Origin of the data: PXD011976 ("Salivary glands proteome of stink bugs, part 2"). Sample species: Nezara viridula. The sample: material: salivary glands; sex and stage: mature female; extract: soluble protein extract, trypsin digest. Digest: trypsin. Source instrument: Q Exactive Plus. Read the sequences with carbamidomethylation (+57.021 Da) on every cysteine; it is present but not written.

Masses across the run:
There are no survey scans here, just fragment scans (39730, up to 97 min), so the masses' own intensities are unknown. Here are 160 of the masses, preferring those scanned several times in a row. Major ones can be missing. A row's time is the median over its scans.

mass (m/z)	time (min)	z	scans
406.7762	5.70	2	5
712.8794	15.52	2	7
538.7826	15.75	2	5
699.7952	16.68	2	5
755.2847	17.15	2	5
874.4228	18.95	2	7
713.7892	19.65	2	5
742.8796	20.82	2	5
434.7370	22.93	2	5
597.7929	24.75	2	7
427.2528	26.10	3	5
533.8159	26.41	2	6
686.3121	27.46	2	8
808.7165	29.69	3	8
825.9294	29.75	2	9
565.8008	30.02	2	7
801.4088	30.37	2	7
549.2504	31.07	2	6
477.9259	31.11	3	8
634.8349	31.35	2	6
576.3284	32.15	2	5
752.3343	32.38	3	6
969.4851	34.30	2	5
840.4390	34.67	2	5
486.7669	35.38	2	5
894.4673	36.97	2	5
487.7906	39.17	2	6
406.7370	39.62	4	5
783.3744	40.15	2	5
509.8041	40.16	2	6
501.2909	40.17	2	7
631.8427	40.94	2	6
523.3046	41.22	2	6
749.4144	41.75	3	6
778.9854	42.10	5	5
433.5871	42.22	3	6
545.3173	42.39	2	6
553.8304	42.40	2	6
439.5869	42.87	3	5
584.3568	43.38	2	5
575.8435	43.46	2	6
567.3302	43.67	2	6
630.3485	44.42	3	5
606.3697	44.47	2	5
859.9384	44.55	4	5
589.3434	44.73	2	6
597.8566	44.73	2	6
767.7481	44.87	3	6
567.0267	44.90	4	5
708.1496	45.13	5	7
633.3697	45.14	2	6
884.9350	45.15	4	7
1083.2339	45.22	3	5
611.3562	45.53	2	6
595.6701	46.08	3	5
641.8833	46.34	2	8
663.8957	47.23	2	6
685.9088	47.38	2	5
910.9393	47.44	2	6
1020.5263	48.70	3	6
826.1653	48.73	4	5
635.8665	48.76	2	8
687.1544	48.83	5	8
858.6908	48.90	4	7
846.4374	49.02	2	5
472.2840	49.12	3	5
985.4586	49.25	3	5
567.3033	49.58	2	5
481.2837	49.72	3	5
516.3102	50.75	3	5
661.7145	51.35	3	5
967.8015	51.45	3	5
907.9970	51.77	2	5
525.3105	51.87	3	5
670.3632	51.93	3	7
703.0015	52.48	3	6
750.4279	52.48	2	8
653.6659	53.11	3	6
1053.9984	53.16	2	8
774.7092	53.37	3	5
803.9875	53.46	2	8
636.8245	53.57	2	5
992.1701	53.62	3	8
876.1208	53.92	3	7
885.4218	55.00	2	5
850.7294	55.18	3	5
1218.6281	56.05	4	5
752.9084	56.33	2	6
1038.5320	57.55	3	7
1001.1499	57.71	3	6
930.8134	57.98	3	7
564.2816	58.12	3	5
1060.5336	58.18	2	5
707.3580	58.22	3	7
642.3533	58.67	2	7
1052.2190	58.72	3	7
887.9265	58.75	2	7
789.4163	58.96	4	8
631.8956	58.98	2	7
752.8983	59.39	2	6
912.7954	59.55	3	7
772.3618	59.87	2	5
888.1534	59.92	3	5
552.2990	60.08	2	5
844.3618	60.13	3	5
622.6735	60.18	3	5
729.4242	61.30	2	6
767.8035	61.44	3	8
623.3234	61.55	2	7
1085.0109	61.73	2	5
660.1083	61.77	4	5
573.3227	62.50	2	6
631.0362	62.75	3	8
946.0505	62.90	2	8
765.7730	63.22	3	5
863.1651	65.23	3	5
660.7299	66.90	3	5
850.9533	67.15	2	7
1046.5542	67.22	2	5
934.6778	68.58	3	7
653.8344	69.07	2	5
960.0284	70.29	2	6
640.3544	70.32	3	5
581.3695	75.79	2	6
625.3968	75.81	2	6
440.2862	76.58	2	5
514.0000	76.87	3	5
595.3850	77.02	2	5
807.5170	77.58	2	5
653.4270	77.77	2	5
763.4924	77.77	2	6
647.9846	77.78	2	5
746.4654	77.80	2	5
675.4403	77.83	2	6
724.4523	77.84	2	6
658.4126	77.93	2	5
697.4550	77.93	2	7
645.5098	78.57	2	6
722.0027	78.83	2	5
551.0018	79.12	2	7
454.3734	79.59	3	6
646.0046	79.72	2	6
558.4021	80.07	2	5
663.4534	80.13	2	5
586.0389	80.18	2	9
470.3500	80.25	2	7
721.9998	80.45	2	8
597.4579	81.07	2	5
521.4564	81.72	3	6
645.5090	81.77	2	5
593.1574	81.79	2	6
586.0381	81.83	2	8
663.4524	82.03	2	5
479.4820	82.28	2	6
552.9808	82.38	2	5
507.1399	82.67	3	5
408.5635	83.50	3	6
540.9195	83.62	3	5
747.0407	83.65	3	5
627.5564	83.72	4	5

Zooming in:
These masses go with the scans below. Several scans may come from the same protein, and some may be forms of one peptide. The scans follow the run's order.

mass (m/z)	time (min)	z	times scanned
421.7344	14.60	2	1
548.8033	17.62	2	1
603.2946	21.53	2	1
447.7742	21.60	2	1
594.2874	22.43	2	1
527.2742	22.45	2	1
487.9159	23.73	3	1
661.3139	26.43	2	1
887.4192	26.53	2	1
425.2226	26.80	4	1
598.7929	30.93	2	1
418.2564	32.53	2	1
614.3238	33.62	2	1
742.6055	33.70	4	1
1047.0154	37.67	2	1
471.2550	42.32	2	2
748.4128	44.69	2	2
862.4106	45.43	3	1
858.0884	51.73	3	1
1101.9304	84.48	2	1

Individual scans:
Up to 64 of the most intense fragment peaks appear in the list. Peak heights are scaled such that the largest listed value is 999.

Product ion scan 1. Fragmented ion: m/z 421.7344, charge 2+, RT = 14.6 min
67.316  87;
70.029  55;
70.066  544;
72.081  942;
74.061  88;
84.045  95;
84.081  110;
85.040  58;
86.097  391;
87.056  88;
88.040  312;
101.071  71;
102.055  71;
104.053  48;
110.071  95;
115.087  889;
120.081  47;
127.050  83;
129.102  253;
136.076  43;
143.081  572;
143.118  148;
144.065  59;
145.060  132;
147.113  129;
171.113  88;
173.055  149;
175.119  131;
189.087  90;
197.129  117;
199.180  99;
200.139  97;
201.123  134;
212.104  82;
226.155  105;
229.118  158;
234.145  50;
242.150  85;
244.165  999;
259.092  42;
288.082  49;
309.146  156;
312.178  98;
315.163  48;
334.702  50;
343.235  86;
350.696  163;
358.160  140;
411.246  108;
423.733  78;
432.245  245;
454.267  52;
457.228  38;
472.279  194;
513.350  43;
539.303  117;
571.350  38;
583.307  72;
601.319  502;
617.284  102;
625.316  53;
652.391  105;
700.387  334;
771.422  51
Peaks accounted for: 147.113 is y1, 244.165 is y2, 343.235 is y3, 472.279 is y4, 601.319 is y5, 700.387 is y6, 350.696 is y6 2+, 771.422 is y7, 143.081 is b2, 242.150 is b3, 129.102 is y1-H2O, 226.155 is y2-H2O, 454.267 is y4-H2O, 583.307 is y5-H2O, 115.087 is a2, 143.118 is internal AV-CO, 171.113 is internal AV, 197.129 is internal VP, 201.123 is internal VE-CO, 229.118 is internal VE, 259.092 is internal EE, 358.160 is internal VEE, 457.228 is internal VEEV, 70.066 is P immonium, 72.081 is V immonium, 84.045 is E-H2O immonium, 84.081 is K-NH3 immonium, 102.055 is E immonium
Proposed peptide: AAVEEVPK, probability 99%
From: 2-oxoisovalerate dehydrogenase subunit beta, mitochondrial (NEZAVI_LOCUS9753, A0A9P0HF72)

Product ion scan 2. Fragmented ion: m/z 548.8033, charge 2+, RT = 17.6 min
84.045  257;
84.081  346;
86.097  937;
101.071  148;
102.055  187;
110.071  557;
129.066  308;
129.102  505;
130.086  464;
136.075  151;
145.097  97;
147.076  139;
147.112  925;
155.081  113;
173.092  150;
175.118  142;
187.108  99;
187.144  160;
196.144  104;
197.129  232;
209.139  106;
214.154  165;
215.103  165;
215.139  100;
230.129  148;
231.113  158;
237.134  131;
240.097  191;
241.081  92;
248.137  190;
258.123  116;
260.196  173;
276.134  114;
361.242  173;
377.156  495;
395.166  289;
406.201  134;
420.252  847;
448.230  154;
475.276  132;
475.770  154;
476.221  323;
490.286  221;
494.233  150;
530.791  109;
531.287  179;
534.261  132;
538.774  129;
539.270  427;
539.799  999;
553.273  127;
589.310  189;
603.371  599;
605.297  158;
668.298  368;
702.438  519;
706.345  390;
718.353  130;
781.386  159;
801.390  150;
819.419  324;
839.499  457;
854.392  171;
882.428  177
Peaks accounted for: 147.112 is y1, 260.196 is y2, 361.242 is y3, 490.286 is y4, 603.371 is y5, 702.438 is y6, 839.499 is y7, 420.252 is y7 2+, 395.166 is b3, 494.233 is b4, 129.102 is y1-H2O, 130.086 is y1-NH3, 237.134 is y4-NH3 2+, 475.276 is y8-H2O 2+, 475.770 is y8-NH3 2+, 240.097 is b2-H2O, 241.081 is b2-NH3, 377.156 is b3-H2O, 476.221 is b4-H2O, 589.310 is b5-H2O, 718.353 is b6-H2O, 102.055 is a1, 539.799 is p-H2O 2+, 187.144 is internal TL-CO, 197.129 is internal TL-H2O, 215.139 is internal TL, 84.045 is E-H2O immonium, 84.081 is K-NH3 immonium, 86.097 is L/I immonium, 101.071 is Q immonium, 110.071 is H immonium
Proposed peptide: EQHVIETLK, probability 99%
From: T-complex protein 1 subunit epsilon (NEZAVI_LOCUS10642, A0A9P0HFU7)
Probable second peptide in the scan: QFITAQGSSR (2+), giving 175.118 is y1, 276.134 is b2, 406.201 is y4, 534.261 is y5, 605.297 is y6, 706.345 is y7

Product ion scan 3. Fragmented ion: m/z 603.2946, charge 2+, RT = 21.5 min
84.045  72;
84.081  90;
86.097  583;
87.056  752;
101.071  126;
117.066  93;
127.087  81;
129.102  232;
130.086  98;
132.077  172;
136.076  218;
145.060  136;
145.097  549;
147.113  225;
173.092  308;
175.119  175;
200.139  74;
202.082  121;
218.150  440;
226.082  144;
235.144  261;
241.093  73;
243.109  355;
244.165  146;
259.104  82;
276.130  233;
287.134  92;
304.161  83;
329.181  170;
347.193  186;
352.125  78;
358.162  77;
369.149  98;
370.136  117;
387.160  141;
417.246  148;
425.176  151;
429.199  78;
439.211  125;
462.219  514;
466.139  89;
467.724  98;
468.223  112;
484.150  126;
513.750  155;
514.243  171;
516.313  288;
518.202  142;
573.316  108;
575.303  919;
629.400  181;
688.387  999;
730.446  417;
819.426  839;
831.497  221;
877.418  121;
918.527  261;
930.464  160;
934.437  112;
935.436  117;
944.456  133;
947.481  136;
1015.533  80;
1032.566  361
Peaks accounted for: 147.113 is y1, 218.150 is y2, 347.193 is y3, 462.219 is y4, 575.303 is y5, 688.387 is y6, 819.426 is y7, 947.481 is y8, 145.060 is b2, 259.104 is b3, 387.160 is b4, 518.202 is b5, 129.102 is y1-H2O, 130.086 is y1-NH3, 200.139 is y2-H2O, 329.181 is y3-H2O, 930.464 is y8-NH3, 241.093 is b3-H2O, 369.149 is b4-H2O, 370.136 is b4-NH3, 117.066 is a2, 202.082 is internal SN, 243.109 is internal NQ, 358.162 is internal IDE, 429.199 is internal IDEA, 84.045 is E-H2O immonium, 84.081 is K-NH3 immonium, 86.097 is L/I immonium, 87.056 is N immonium, 101.071 is Q immonium
Proposed peptide: GSNQMIIDEAK, probability 99%
From: T-complex protein 1 subunit epsilon (NEZAVI_LOCUS10642, A0A9P0HFU7)

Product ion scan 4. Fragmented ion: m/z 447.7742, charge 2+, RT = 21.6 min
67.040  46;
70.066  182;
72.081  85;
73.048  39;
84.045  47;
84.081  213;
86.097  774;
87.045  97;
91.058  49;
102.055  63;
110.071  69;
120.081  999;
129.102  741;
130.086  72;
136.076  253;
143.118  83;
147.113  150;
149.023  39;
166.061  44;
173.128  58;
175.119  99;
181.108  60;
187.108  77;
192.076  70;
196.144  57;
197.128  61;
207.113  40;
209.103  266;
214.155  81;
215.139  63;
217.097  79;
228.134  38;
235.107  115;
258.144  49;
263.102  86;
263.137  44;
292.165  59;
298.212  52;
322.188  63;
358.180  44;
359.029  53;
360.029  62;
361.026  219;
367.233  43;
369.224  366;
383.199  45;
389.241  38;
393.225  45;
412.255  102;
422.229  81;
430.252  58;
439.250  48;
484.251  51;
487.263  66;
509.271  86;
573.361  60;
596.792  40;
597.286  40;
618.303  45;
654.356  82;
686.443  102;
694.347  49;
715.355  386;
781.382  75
Peaks accounted for: 147.113 is y1, 389.241 is y3, 573.361 is y5, 686.443 is y6, 412.255 is y7 2+, 209.103 is b2, 322.188 is b3, 393.225 is b4, 129.102 is y1-H2O, 130.086 is y1-NH3, 258.144 is y2-H2O, 181.108 is a2, 298.212 is internal LAI, 84.045 is E-H2O immonium, 84.081 is K-NH3 immonium, 86.097 is L/I immonium, 102.055 is E immonium, 110.071 is H immonium
Proposed peptide: AHLAILEK, probability 99%
From: Protein FAM98A (NEZAVI_LOCUS248, A0A9P0H1D7)

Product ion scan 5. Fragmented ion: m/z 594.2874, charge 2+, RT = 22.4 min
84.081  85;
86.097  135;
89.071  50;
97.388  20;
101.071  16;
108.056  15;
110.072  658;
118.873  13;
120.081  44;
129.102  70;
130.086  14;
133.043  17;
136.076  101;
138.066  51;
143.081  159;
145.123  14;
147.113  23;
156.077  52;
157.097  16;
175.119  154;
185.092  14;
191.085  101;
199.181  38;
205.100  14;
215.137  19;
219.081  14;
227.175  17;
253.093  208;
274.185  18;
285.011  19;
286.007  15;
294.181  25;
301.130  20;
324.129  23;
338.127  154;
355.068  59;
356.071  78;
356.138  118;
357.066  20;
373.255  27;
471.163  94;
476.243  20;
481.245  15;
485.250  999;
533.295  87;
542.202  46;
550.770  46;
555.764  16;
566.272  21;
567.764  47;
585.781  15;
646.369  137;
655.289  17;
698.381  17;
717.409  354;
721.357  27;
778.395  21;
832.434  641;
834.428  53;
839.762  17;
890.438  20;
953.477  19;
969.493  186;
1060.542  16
Peaks accounted for: 175.119 is y1, 274.185 is y2, 373.255 is y3, 646.369 is y5, 717.409 is y6, 832.434 is y7, 969.493 is y8, 485.250 is y8 2+, 550.770 is y9 2+, 219.081 is b2, 356.138 is b3, 471.163 is b4, 542.202 is b5, 655.289 is b6, 476.243 is y8-H2O 2+, 338.127 is b3-H2O, 191.085 is a2, 253.093 is internal HD, 324.129 is internal HDA, 86.097 is L/I immonium, 110.072 is H immonium, 133.043 is C(cam) immonium
Proposed peptide: SMHDALCVVR, probability 99%
From: T-complex protein 1 subunit epsilon (NEZAVI_LOCUS10642, A0A9P0HFU7)

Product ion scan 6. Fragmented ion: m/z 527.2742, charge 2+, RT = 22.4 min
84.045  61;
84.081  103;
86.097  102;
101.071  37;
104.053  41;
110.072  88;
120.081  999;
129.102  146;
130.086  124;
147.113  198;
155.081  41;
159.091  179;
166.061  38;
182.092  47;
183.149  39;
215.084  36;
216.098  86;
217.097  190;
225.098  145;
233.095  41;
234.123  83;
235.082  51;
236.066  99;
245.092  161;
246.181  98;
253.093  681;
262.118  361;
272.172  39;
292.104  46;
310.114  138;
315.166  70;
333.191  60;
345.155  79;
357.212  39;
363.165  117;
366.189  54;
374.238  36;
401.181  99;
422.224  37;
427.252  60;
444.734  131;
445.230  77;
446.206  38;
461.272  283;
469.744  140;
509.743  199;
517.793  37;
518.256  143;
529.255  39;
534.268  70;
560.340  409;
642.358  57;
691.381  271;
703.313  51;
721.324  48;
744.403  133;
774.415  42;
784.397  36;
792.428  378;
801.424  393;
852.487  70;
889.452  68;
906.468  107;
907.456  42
Peaks accounted for: 147.113 is y1, 246.181 is y2, 374.238 is y3, 461.272 is y4, 560.340 is y5, 691.381 is y6, 792.428 is y7, 906.468 is y8, 262.118 is b2, 363.165 is b3, 129.102 is y1-H2O, 130.086 is y1-NH3, 357.212 is y3-NH3, 774.415 is y7-H2O, 889.452 is y8-NH3, 444.734 is y8-H2O 2+, 445.230 is y8-NH3 2+, 245.092 is b2-NH3, 345.155 is b3-H2O, 234.123 is a2, 215.084 is internal TM-H2O, 216.098 is internal NT, 233.095 is internal TM, 315.166 is internal VSQ, 446.206 is internal NTMV, 84.045 is Q-NH3 immonium, 84.081 is K-NH3 immonium, 101.071 is Q immonium, 104.053 is M immonium, 120.081 is F immonium
Proposed peptide: FNTMVSQVK, probability 99%
From: T-complex protein 1 subunit epsilon (NEZAVI_LOCUS10642, A0A9P0HFU7)
Probable second peptide in the scan: DHGPLSNWK (2+), giving 253.093 is b2, 310.114 is b3, 333.191 is y2, 534.268 is y4, 721.324 is b7, 744.403 is y6, 801.424 is y7

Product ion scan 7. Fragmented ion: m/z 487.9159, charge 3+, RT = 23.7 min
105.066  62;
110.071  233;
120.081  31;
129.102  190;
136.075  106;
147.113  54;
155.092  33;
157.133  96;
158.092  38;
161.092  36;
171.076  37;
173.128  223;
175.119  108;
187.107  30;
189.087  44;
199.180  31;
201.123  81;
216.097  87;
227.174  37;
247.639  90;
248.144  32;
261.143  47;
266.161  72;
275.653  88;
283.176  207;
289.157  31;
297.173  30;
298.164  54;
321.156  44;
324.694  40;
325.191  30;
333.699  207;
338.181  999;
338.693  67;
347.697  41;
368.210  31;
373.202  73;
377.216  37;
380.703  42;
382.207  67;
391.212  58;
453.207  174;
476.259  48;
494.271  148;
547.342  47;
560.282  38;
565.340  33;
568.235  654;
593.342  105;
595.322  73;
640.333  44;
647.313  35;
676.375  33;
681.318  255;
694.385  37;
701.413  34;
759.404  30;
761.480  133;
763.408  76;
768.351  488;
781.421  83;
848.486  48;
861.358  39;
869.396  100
Peaks accounted for: 175.119 is y1, 338.181 is y2, 453.207 is y3, 568.235 is y4, 681.318 is y5, 768.351 is y6, 869.396 is y7, 266.161 is b2, 494.271 is b4, 247.639 is b4 2+, 593.342 is b5, 297.173 is b5 2+, 694.385 is b6, 347.697 is b6 2+, 781.421 is b7, 391.212 is b7 2+, 158.092 is y1-NH3, 321.156 is y2-NH3, 476.259 is b4-H2O, 676.375 is b6-H2O, 338.693 is b6-H2O 2+, 763.408 is b7-H2O, 382.207 is b7-H2O 2+, 161.092 is internal TS-CO, 171.076 is internal TS-H2O, 173.128 is internal VT-CO, 189.087 is internal TS, 201.123 is internal VT, 110.071 is H immonium, 136.075 is Y immonium
Proposed peptide: HKLDVTSIDDYR, probability 99%
From: T-complex protein 1 subunit epsilon (NEZAVI_LOCUS10642, A0A9P0HFU7)

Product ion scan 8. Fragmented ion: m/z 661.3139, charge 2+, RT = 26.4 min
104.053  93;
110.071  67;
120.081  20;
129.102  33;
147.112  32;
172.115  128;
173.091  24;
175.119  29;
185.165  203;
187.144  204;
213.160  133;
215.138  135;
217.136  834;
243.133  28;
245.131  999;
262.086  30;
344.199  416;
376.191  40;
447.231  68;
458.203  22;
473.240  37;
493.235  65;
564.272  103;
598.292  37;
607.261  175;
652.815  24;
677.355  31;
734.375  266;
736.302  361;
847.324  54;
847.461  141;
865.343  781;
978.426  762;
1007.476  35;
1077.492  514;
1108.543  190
Peaks accounted for: 175.119 is y1, 376.191 is y3, 447.231 is y4, 607.261 is y5, 736.302 is y6, 865.343 is y7, 978.426 is y8, 1077.492 is y9, 245.131 is b2, 344.199 is b3, 217.136 is a2, 185.165 is internal LV-CO, 213.160 is internal LV, 215.138 is internal IE-CO, 243.133 is internal IE, 104.053 is M immonium
Proposed peptide: MLVIEECANSR, probability 99%
From: T-complex protein 1 subunit epsilon (NEZAVI_LOCUS10642, A0A9P0HFU7)

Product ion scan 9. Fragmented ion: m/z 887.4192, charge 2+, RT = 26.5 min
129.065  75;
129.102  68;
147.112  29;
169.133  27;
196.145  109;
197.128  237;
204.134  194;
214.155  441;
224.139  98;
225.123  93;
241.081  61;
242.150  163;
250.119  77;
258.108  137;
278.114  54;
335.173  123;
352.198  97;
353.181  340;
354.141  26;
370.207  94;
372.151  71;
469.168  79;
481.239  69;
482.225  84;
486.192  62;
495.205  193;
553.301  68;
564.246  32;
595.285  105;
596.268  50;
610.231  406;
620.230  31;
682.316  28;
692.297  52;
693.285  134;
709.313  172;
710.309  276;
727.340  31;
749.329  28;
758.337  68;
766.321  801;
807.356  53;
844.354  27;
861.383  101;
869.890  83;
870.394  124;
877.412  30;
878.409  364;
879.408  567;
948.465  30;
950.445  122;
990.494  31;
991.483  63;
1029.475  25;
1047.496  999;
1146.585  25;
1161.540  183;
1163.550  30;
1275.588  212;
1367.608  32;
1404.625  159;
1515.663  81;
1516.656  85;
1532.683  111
Peaks accounted for: 147.112 is y1, 204.134 is y2, 335.173 is y3, 495.205 is y4, 610.231 is y5, 766.321 is y7, 879.408 is y8, 950.445 is y9, 1047.496 is y10, 1161.540 is y11, 1275.588 is y12, 1404.625 is y13, 1532.683 is y14, 242.150 is b2, 370.207 is b3, 727.340 is b6, 129.102 is y1-H2O, 1029.475 is y10-H2O, 1515.663 is y14-NH3, 758.337 is y14-NH3 2+, 224.139 is b2-H2O, 225.123 is b2-NH3, 352.198 is b3-H2O, 353.181 is b3-NH3, 481.239 is b4-H2O, 482.225 is b4-NH3, 595.285 is b5-H2O, 596.268 is b5-NH3, 710.309 is b6-NH3, 807.356 is b7-NH3, 877.412 is b8-H2O, 990.494 is b9-H2O, 991.483 is b9-NH3, 1146.585 is b11-H2O, 214.155 is a2, 878.409 is p-H2O 2+, 258.108 is internal QE, 354.141 is internal QEN-H2O, 372.151 is internal QEN, 486.192 is internal QENN, 553.301 is internal PALGVD, 1516.656 is y14-NH3 M+1
Proposed peptide: QIQENNPALGVDCMGK, probability 99%
From: T-complex protein 1 subunit epsilon (NEZAVI_LOCUS10642, A0A9P0HFU7)

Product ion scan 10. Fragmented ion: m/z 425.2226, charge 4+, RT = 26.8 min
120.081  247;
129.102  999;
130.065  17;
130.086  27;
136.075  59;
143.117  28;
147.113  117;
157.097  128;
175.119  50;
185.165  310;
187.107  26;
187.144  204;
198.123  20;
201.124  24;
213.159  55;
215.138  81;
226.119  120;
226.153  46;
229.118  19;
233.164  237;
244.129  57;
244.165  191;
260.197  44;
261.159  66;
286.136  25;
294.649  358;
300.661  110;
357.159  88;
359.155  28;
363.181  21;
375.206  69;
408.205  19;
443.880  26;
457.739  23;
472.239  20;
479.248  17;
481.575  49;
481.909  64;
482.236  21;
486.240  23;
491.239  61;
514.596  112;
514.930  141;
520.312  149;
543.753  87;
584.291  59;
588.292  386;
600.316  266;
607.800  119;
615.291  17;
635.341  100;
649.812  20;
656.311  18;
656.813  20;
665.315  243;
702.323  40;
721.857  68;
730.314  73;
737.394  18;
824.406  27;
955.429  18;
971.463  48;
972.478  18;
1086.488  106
Peaks accounted for: 147.113 is y1, 244.165 is y2, 375.206 is y3, 600.316 is y5, 300.661 is y5 2+, 824.406 is y7, 486.240 is y8 2+, 543.753 is y9 2+, 607.800 is y10 2+, 665.315 is y11 2+, 443.880 is y11 3+, 721.857 is y12 2+, 481.575 is y12 3+, 514.596 is y13 3+, 157.097 is b2, 130.086 is y1-NH3, 226.153 is y2-H2O, 656.311 is y11-H2O 2+, 129.102 is a2, 185.165 is internal VI-CO, 198.123 is internal PQ-CO, 201.124 is internal ID-CO, 213.159 is internal VI, 226.119 is internal PQ, 229.118 is internal ID, 244.129 is internal DK, 357.159 is internal PQM, 359.155 is internal DKD, 472.239 is internal IDKD, 120.081 is F immonium, 481.909 is y12 3+ M+1, 514.930 is y13 3+ M+1, 656.813 is y11-H2O 2+ M+1
Proposed peptide: GVVIDKDFSHPQMPK, probability 99%
From: T-complex protein 1 subunit epsilon (NEZAVI_LOCUS10642, A0A9P0HFU7)

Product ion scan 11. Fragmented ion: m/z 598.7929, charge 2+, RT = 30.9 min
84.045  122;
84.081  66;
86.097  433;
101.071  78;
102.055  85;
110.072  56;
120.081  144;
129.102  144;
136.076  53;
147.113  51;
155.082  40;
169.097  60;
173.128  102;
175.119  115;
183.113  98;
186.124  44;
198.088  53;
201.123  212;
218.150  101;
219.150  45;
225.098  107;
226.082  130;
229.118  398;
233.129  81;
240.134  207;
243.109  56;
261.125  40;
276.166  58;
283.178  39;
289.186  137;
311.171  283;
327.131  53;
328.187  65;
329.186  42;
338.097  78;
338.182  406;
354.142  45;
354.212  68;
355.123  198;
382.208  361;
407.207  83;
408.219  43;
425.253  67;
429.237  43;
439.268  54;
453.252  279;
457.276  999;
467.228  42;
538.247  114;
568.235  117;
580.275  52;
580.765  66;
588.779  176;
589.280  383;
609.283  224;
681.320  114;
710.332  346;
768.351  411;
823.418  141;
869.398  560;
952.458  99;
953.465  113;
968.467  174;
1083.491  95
Against scan 7, this peptide measures about 265.15 Da lighter. Shared peaks include that scan's y1, y2, y4, y5, y6 and y7. Shifted by that mass: scan 7's b4 to 229.118 (b2 here), b5 to 328.187 (b3 here), b6 to 429.237 (b4 here).
Peaks accounted for: 175.119 is y1, 338.182 is y2, 568.235 is y4, 681.320 is y5, 768.351 is y6, 869.398 is y7, 968.467 is y8, 1083.491 is y9, 229.118 is b2, 328.187 is b3, 429.237 is b4, 201.123 is a2, 86.097 is L/I immonium, 136.076 is Y immonium
Proposed peptide: LDVTSIDDYR, probability 99%
From: T-complex protein 1 subunit epsilon (NEZAVI_LOCUS10642, A0A9P0HFU7)
Probable second peptide in the scan: QNELTAMMTR (2+), giving 243.109 is b2, 276.166 is y2, 407.207 is y3, 538.247 is y4, 609.283 is y5, 710.332 is y6, 823.418 is y7, 952.458 is y8

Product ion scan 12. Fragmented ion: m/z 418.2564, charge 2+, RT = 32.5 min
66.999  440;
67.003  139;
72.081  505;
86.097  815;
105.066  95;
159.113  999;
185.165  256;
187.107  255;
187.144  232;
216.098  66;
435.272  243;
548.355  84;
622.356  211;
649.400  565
Peaks accounted for: 435.272 is y3, 548.355 is y4, 649.400 is y5, 187.107 is b2, 159.113 is a2, 72.081 is V immonium, 86.097 is L/I immonium
Proposed peptide: SVTIFIR, probability 95%
From: T-complex protein 1 subunit epsilon (NEZAVI_LOCUS10642, A0A9P0HFU7)

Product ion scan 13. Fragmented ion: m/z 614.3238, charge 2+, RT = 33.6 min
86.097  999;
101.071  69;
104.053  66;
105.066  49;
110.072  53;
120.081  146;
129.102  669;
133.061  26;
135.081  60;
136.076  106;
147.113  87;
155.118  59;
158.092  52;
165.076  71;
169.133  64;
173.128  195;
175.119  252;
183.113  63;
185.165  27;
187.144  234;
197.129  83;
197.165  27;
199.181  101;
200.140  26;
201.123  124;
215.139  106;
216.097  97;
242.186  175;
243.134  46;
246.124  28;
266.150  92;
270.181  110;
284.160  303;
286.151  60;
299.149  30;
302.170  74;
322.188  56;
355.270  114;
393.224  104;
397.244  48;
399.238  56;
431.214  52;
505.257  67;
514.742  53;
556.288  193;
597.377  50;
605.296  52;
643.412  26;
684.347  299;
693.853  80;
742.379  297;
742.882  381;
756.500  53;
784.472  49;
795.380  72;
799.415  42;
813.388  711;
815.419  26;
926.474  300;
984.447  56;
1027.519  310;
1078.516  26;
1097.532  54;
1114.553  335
Peaks accounted for: 175.119 is y1, 322.188 is y2, 393.224 is y3, 556.288 is y4, 684.347 is y5, 813.388 is y6, 926.474 is y7, 1027.519 is y8, 1114.553 is y9, 201.123 is b2, 302.170 is b3, 158.092 is y1-NH3, 795.380 is y6-H2O, 505.257 is y8-H2O 2+, 1097.532 is y9-NH3, 183.113 is b2-H2O, 284.160 is b3-H2O, 397.244 is b4-H2O, 173.128 is a2, 187.144 is internal TI-CO, 197.129 is internal TI-H2O, 215.139 is internal TI, 243.134 is internal IE, 431.214 is internal STIE, 86.097 is L/I immonium, 101.071 is Q immonium, 120.081 is F immonium, 136.076 is Y immonium
Proposed peptide: ISTIEQYAFR, probability 99%
From: T-complex protein 1 subunit epsilon (NEZAVI_LOCUS10642, A0A9P0HFU7)

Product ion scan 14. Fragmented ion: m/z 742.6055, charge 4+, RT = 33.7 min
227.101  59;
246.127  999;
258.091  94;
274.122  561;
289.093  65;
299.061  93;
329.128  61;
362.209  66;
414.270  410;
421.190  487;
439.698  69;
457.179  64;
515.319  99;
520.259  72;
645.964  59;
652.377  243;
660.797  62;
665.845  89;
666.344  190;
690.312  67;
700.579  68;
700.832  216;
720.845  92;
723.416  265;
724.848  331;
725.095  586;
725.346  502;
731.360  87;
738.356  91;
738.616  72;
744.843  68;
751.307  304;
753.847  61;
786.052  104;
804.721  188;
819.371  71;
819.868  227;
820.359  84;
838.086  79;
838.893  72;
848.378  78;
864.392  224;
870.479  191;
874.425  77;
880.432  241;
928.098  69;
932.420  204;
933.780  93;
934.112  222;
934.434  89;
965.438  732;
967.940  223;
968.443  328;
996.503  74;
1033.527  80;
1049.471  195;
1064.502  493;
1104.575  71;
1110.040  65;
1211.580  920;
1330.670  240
Peaks accounted for: 414.270 is y4, 515.319 is y5, 652.377 is y6, 723.416 is y7, 362.209 is y7 2+, 870.479 is y8, 1033.527 is y9, 1104.575 is y10, 1330.670 is y12, 665.845 is y12 2+, 731.360 is y13 2+, 838.893 is y15 2+, 804.721 is y22 3+, 880.432 is y25 3+, 933.780 is y26 3+, 700.579 is y26 4+, 724.848 is y27 4+, 329.128 is b3, 457.179 is b5, 439.698 is b10 2+, 753.847 is b15 2+, 819.371 is b16 2+, 932.420 is b18 2+, 967.940 is b19 2+, 1049.471 is b20 2+, 744.843 is b15-H2O 2+, 738.356 is p-NH3 4+, 700.832 is y26 4+ M+1, 725.095 is y27 4+ M+1, 725.346 is y27 4+ M+2, 934.112 is y26 3+ M+1, 968.443 is b19 2+ M+1
Proposed peptide: APCGAVGHGALYHSQMPEAYFAHTPGLK, probability 99%
From: 2-oxoisovalerate dehydrogenase subunit beta, mitochondrial (NEZAVI_LOCUS9753, A0A9P0HF72)

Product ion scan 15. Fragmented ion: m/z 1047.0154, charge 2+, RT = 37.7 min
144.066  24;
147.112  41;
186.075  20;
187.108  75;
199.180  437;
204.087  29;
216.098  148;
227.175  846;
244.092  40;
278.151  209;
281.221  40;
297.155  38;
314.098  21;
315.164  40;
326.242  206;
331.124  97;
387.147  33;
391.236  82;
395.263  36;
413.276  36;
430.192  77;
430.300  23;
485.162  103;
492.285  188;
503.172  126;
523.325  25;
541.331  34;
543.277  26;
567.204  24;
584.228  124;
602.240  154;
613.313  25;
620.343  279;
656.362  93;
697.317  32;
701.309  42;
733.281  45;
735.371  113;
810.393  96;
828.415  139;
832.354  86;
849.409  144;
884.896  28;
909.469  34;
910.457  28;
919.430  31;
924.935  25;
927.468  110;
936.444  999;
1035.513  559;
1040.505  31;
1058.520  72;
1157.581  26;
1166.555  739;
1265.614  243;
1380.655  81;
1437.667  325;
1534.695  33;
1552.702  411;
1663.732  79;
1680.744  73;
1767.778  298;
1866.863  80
Peaks accounted for: 147.112 is y1, 278.151 is y2, 391.236 is y3, 492.285 is y4, 620.343 is y6, 735.371 is y7, 849.409 is y8, 936.444 is y9, 1035.513 is y10, 1166.555 is y11, 1265.614 is y12, 1380.655 is y13, 1437.667 is y14, 1552.702 is y15, 1680.744 is y16, 1767.778 is y17, 1866.863 is y18, 227.175 is b2, 326.242 is b3, 413.276 is b4, 541.331 is b5, 656.362 is b6, 828.415 is b8, 927.468 is b9, 1058.520 is b10, 1157.581 is b11, 919.430 is y9-NH3, 1534.695 is y15-H2O, 1663.732 is y16-NH3, 832.354 is y16-NH3 2+, 924.935 is y18-H2O 2+, 395.263 is b4-H2O, 523.325 is b5-H2O, 810.393 is b8-H2O, 909.469 is b9-H2O, 910.457 is b9-NH3, 1040.505 is b10-H2O, 199.180 is a2, 187.108 is internal VS, 216.098 is internal SQ, 244.092 is internal QD, 297.155 is internal VSQ-H2O, 315.164 is internal VSQ, 331.124 is internal SQD, 387.147 is internal DGDV, 430.192 is internal VSQD
Proposed peptide: LLVSQDGDVMVSNDGATIMK, probability 99%
From: T-complex protein 1 subunit epsilon (NEZAVI_LOCUS10642, A0A9P0HFU7)

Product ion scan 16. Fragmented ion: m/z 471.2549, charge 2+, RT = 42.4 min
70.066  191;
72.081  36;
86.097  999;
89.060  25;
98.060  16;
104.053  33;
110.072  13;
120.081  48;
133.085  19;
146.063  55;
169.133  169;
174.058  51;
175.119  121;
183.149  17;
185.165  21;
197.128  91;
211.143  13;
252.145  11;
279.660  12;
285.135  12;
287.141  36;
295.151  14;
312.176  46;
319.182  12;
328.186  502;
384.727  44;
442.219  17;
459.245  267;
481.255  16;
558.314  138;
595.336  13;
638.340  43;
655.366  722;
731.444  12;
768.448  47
Peaks accounted for: 175.119 is y1, 312.176 is y2, 459.245 is y3, 558.314 is y4, 279.660 is y4 2+, 655.366 is y5, 328.186 is y5 2+, 768.448 is y6, 384.727 is y6 2+, 174.058 is b1, 287.141 is b2, 295.151 is y2-NH3, 442.219 is y3-NH3, 638.340 is y5-NH3, 146.063 is a1, 169.133 is internal PV-CO, 183.149 is internal LP-CO, 197.128 is internal PV, 211.143 is internal LP, 285.135 is internal FH, 481.255 is internal PVFH, 70.066 is P immonium, 72.081 is V immonium, 86.097 is L/I immonium, 104.053 is M immonium, 110.072 is H immonium, 120.081 is F immonium
Proposed peptide: (+42.01)-MLPVFHR, probability 99%
From: Cation efflux protein transmembrane domain-containing protein (NEZAVI_LOCUS3885, A0A9P0EAZ9)

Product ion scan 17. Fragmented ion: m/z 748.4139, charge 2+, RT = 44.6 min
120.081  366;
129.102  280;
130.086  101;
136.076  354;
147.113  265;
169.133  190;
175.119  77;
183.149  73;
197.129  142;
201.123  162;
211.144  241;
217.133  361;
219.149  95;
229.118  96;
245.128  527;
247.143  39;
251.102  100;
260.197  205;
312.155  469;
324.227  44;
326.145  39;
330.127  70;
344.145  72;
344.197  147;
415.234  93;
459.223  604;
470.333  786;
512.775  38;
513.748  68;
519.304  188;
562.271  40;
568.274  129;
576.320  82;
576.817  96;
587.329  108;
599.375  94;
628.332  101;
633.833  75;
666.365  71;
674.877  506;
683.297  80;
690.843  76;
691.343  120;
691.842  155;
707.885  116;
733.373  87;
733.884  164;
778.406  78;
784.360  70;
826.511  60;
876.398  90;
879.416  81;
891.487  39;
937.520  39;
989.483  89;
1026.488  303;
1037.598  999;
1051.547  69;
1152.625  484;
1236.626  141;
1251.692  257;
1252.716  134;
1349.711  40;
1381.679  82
Peaks accounted for: 147.113 is y1, 260.197 is y2, 470.333 is y4, 599.375 is y5, 1037.598 is y9, 519.304 is y9 2+, 1152.625 is y10, 576.817 is y10 2+, 1251.692 is y11, 674.877 is y12 2+, 245.128 is b2, 344.197 is b3, 459.223 is b4, 784.360 is b7, 1026.488 is b9, 1236.626 is b11, 1349.711 is b12, 129.102 is y1-H2O, 130.086 is y1-NH3, 666.365 is y12-NH3 2+, 217.133 is a2, 169.133 is internal PV-CO, 183.149 is internal PL-CO, 197.129 is internal PV, 211.144 is internal PL, 312.155 is internal PVD, 324.227 is internal PLI, 326.145 is internal PNN, 568.274 is internal PNNLE, 120.081 is F immonium
Proposed peptide: FPVDPNNLEPLIK, probability 99%
From: T-complex protein 1 subunit epsilon (NEZAVI_LOCUS10642, A0A9P0HFU7)

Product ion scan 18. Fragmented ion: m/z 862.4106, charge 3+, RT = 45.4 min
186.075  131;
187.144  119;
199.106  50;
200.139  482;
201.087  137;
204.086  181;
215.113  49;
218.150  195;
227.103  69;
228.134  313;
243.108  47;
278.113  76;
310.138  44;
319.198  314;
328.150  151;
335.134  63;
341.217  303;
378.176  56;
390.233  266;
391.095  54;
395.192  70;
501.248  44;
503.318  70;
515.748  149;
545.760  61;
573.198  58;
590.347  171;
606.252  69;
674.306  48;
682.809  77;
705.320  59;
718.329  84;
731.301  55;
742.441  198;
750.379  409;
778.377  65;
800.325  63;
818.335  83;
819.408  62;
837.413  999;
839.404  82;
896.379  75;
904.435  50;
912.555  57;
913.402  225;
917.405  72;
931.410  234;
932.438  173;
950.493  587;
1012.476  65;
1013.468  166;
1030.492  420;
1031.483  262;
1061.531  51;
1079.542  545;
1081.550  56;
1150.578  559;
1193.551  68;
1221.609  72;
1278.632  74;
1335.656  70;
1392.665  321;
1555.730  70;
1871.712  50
Peaks accounted for: 218.150 is y2, 319.198 is y3, 390.233 is y4, 503.318 is y5, 590.347 is y6, 750.379 is y7, 837.413 is y8, 950.493 is y9, 1079.542 is y10, 1150.578 is y11, 1221.609 is y12, 1278.632 is y13, 1335.656 is y14, 1392.665 is y15, 1555.730 is y16, 778.377 is y16 2+, 228.134 is b2, 341.217 is b3, 501.248 is b4, 731.301 is b6, 818.335 is b7, 931.410 is b8, 1030.492 is b9, 1193.551 is b10, 819.408 is y8-H2O, 1061.531 is y10-H2O, 800.325 is b7-H2O, 913.402 is b8-H2O, 1012.476 is b9-H2O, 1013.468 is b9-NH3, 200.139 is a2, 201.087 is internal AE, 243.108 is internal GGGA, 278.113 is internal YGG, 335.134 is internal YGGG
Proposed peptide: NLICDDSIVYGGGAAELSCSIATAK, probability 99%
From: T-complex protein 1 subunit epsilon (NEZAVI_LOCUS10642, A0A9P0HFU7)

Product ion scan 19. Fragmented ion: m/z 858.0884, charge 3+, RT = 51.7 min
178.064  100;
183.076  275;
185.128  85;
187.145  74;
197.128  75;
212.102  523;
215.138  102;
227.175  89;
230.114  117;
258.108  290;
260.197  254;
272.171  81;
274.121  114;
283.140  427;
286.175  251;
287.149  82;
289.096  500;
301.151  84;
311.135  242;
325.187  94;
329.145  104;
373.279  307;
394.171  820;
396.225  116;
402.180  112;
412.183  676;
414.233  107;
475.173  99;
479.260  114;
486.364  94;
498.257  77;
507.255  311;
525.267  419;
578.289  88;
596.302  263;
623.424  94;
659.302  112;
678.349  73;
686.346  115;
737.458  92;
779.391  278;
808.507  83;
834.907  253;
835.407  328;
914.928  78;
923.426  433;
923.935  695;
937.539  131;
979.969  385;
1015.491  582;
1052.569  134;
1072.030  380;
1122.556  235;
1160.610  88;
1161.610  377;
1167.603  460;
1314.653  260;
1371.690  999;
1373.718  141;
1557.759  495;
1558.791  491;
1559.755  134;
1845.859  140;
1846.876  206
Peaks accounted for: 260.197 is y2, 373.279 is y3, 187.145 is y3 2+, 486.364 is y4, 623.424 is y5, 737.458 is y6, 808.507 is y7, 937.539 is y8, 1052.569 is y9, 1167.603 is y10, 1314.653 is y11, 1371.690 is y12, 686.346 is y12 2+, 1557.759 is y13, 779.391 is y13 2+, 1845.859 is y15, 923.426 is y15 2+, 979.969 is y16 2+, 1072.030 is y18 2+, 1122.556 is y19 2+, 258.108 is b3, 329.145 is b4, 1015.491 is b10, 834.907 is y14-NH3 2+, 914.928 is y15-NH3 2+, 183.076 is b2-H2O, 311.135 is b4-H2O, 412.183 is b5-H2O, 525.267 is b6-H2O, 596.302 is b7-H2O, 230.114 is a3, 301.151 is a4, 185.128 is internal LA, 197.128 is internal TL-H2O, 215.138 is internal TL, 227.175 is internal LL, 274.121 is internal IC, 286.175 is internal ATL, 289.096 is internal CQ, 402.180 is internal ICQ, 475.173 is internal CQW, 835.407 is y14-NH3 2+ M+1, 923.935 is y15 2+ M+1, 1846.876 is y15 M+1
Proposed peptide: EAGATLAICQWGFDDEANHLLLK, probability 99%
From: T-complex protein 1 subunit epsilon (NEZAVI_LOCUS10642, A0A9P0HFU7)

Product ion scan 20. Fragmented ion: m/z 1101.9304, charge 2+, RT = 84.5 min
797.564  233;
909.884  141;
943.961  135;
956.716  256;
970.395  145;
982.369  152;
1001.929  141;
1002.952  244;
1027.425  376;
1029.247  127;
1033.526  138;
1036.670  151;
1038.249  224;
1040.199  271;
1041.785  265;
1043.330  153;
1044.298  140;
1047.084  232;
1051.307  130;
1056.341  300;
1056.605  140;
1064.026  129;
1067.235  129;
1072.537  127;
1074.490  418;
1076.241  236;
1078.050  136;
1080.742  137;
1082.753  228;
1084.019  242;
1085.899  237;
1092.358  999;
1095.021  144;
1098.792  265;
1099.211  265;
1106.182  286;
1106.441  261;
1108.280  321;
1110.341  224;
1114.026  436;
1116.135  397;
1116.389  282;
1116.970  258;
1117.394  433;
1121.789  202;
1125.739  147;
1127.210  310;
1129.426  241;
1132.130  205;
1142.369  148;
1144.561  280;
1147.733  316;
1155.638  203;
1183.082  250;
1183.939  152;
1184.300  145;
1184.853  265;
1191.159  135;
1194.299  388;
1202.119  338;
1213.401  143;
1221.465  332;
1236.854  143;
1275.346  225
Peaks accounted for: no ion series assigned
Proposed peptide: no peptide assigned

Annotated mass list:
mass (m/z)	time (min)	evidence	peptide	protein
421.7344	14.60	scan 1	AAVEEVPK	2-oxoisovalerate dehydrogenase subunit beta, mitochondrial (A0A9P0HF72)
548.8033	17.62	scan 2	EQHVIETLK	T-complex protein 1 subunit epsilon (A0A9P0HFU7)
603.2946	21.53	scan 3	GSNQMIIDEAK	T-complex protein 1 subunit epsilon (A0A9P0HFU7)
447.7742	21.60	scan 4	AHLAILEK	Protein FAM98A (A0A9P0H1D7)
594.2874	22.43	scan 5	SMHDALCVVR	T-complex protein 1 subunit epsilon (A0A9P0HFU7)
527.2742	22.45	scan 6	FNTMVSQVK	T-complex protein 1 subunit epsilon (A0A9P0HFU7)
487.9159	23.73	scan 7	HKLDVTSIDDYR	T-complex protein 1 subunit epsilon (A0A9P0HFU7)
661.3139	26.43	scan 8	MLVIEECANSR	T-complex protein 1 subunit epsilon (A0A9P0HFU7)
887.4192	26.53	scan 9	QIQENNPALGVDCMGK	T-complex protein 1 subunit epsilon (A0A9P0HFU7)
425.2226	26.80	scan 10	GVVIDKDFSHPQMPK	T-complex protein 1 subunit epsilon (A0A9P0HFU7)
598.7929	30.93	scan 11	LDVTSIDDYR	T-complex protein 1 subunit epsilon (A0A9P0HFU7)
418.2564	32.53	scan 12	SVTIFIR	T-complex protein 1 subunit epsilon (A0A9P0HFU7)
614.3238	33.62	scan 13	ISTIEQYAFR	T-complex protein 1 subunit epsilon (A0A9P0HFU7)
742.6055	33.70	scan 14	APCGAVGHGALYHSQMPEAYFAHTPGLK	2-oxoisovalerate dehydrogenase subunit beta, mitochondrial (A0A9P0HF72)
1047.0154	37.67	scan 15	LLVSQDGDVMVSNDGATIMK	T-complex protein 1 subunit epsilon (A0A9P0HFU7)
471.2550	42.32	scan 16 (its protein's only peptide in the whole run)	(+42.01)-MLPVFHR	Cation efflux protein transmembrane domain-containing protein (A0A9P0EAZ9) (rests on one peptide)
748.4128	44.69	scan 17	FPVDPNNLEPLIK	T-complex protein 1 subunit epsilon (A0A9P0HFU7)
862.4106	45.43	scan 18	NLICDDSIVYGGGAAELSCSIATAK	T-complex protein 1 subunit epsilon (A0A9P0HFU7)
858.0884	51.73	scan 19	EAGATLAICQWGFDDEANHLLLK	T-complex protein 1 subunit epsilon (A0A9P0HFU7)
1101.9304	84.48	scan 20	unknown	-

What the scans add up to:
- Scans 1 and 14: 2 peptides of 2-oxoisovalerate dehydrogenase subunit beta, mitochondrial (NEZAVI_LOCUS9753, A0A9P0HF72). These scans cover residues 161-188 and 223-230 of its 369 residues.
- Scans 2, 3, 5, 6, 7, 8, 9, 10, 11, 12, 13, 15, 17, 18 and 19: 15 peptides of T-complex protein 1 subunit epsilon (NEZAVI_LOCUS10642, A0A9P0HFU7). These scans cover residues 61-80, 156-168, 228-242, 265-276, 286-317, 372-400, 402-436, 441-450, 482-497 and 504-512 of its 542 residues.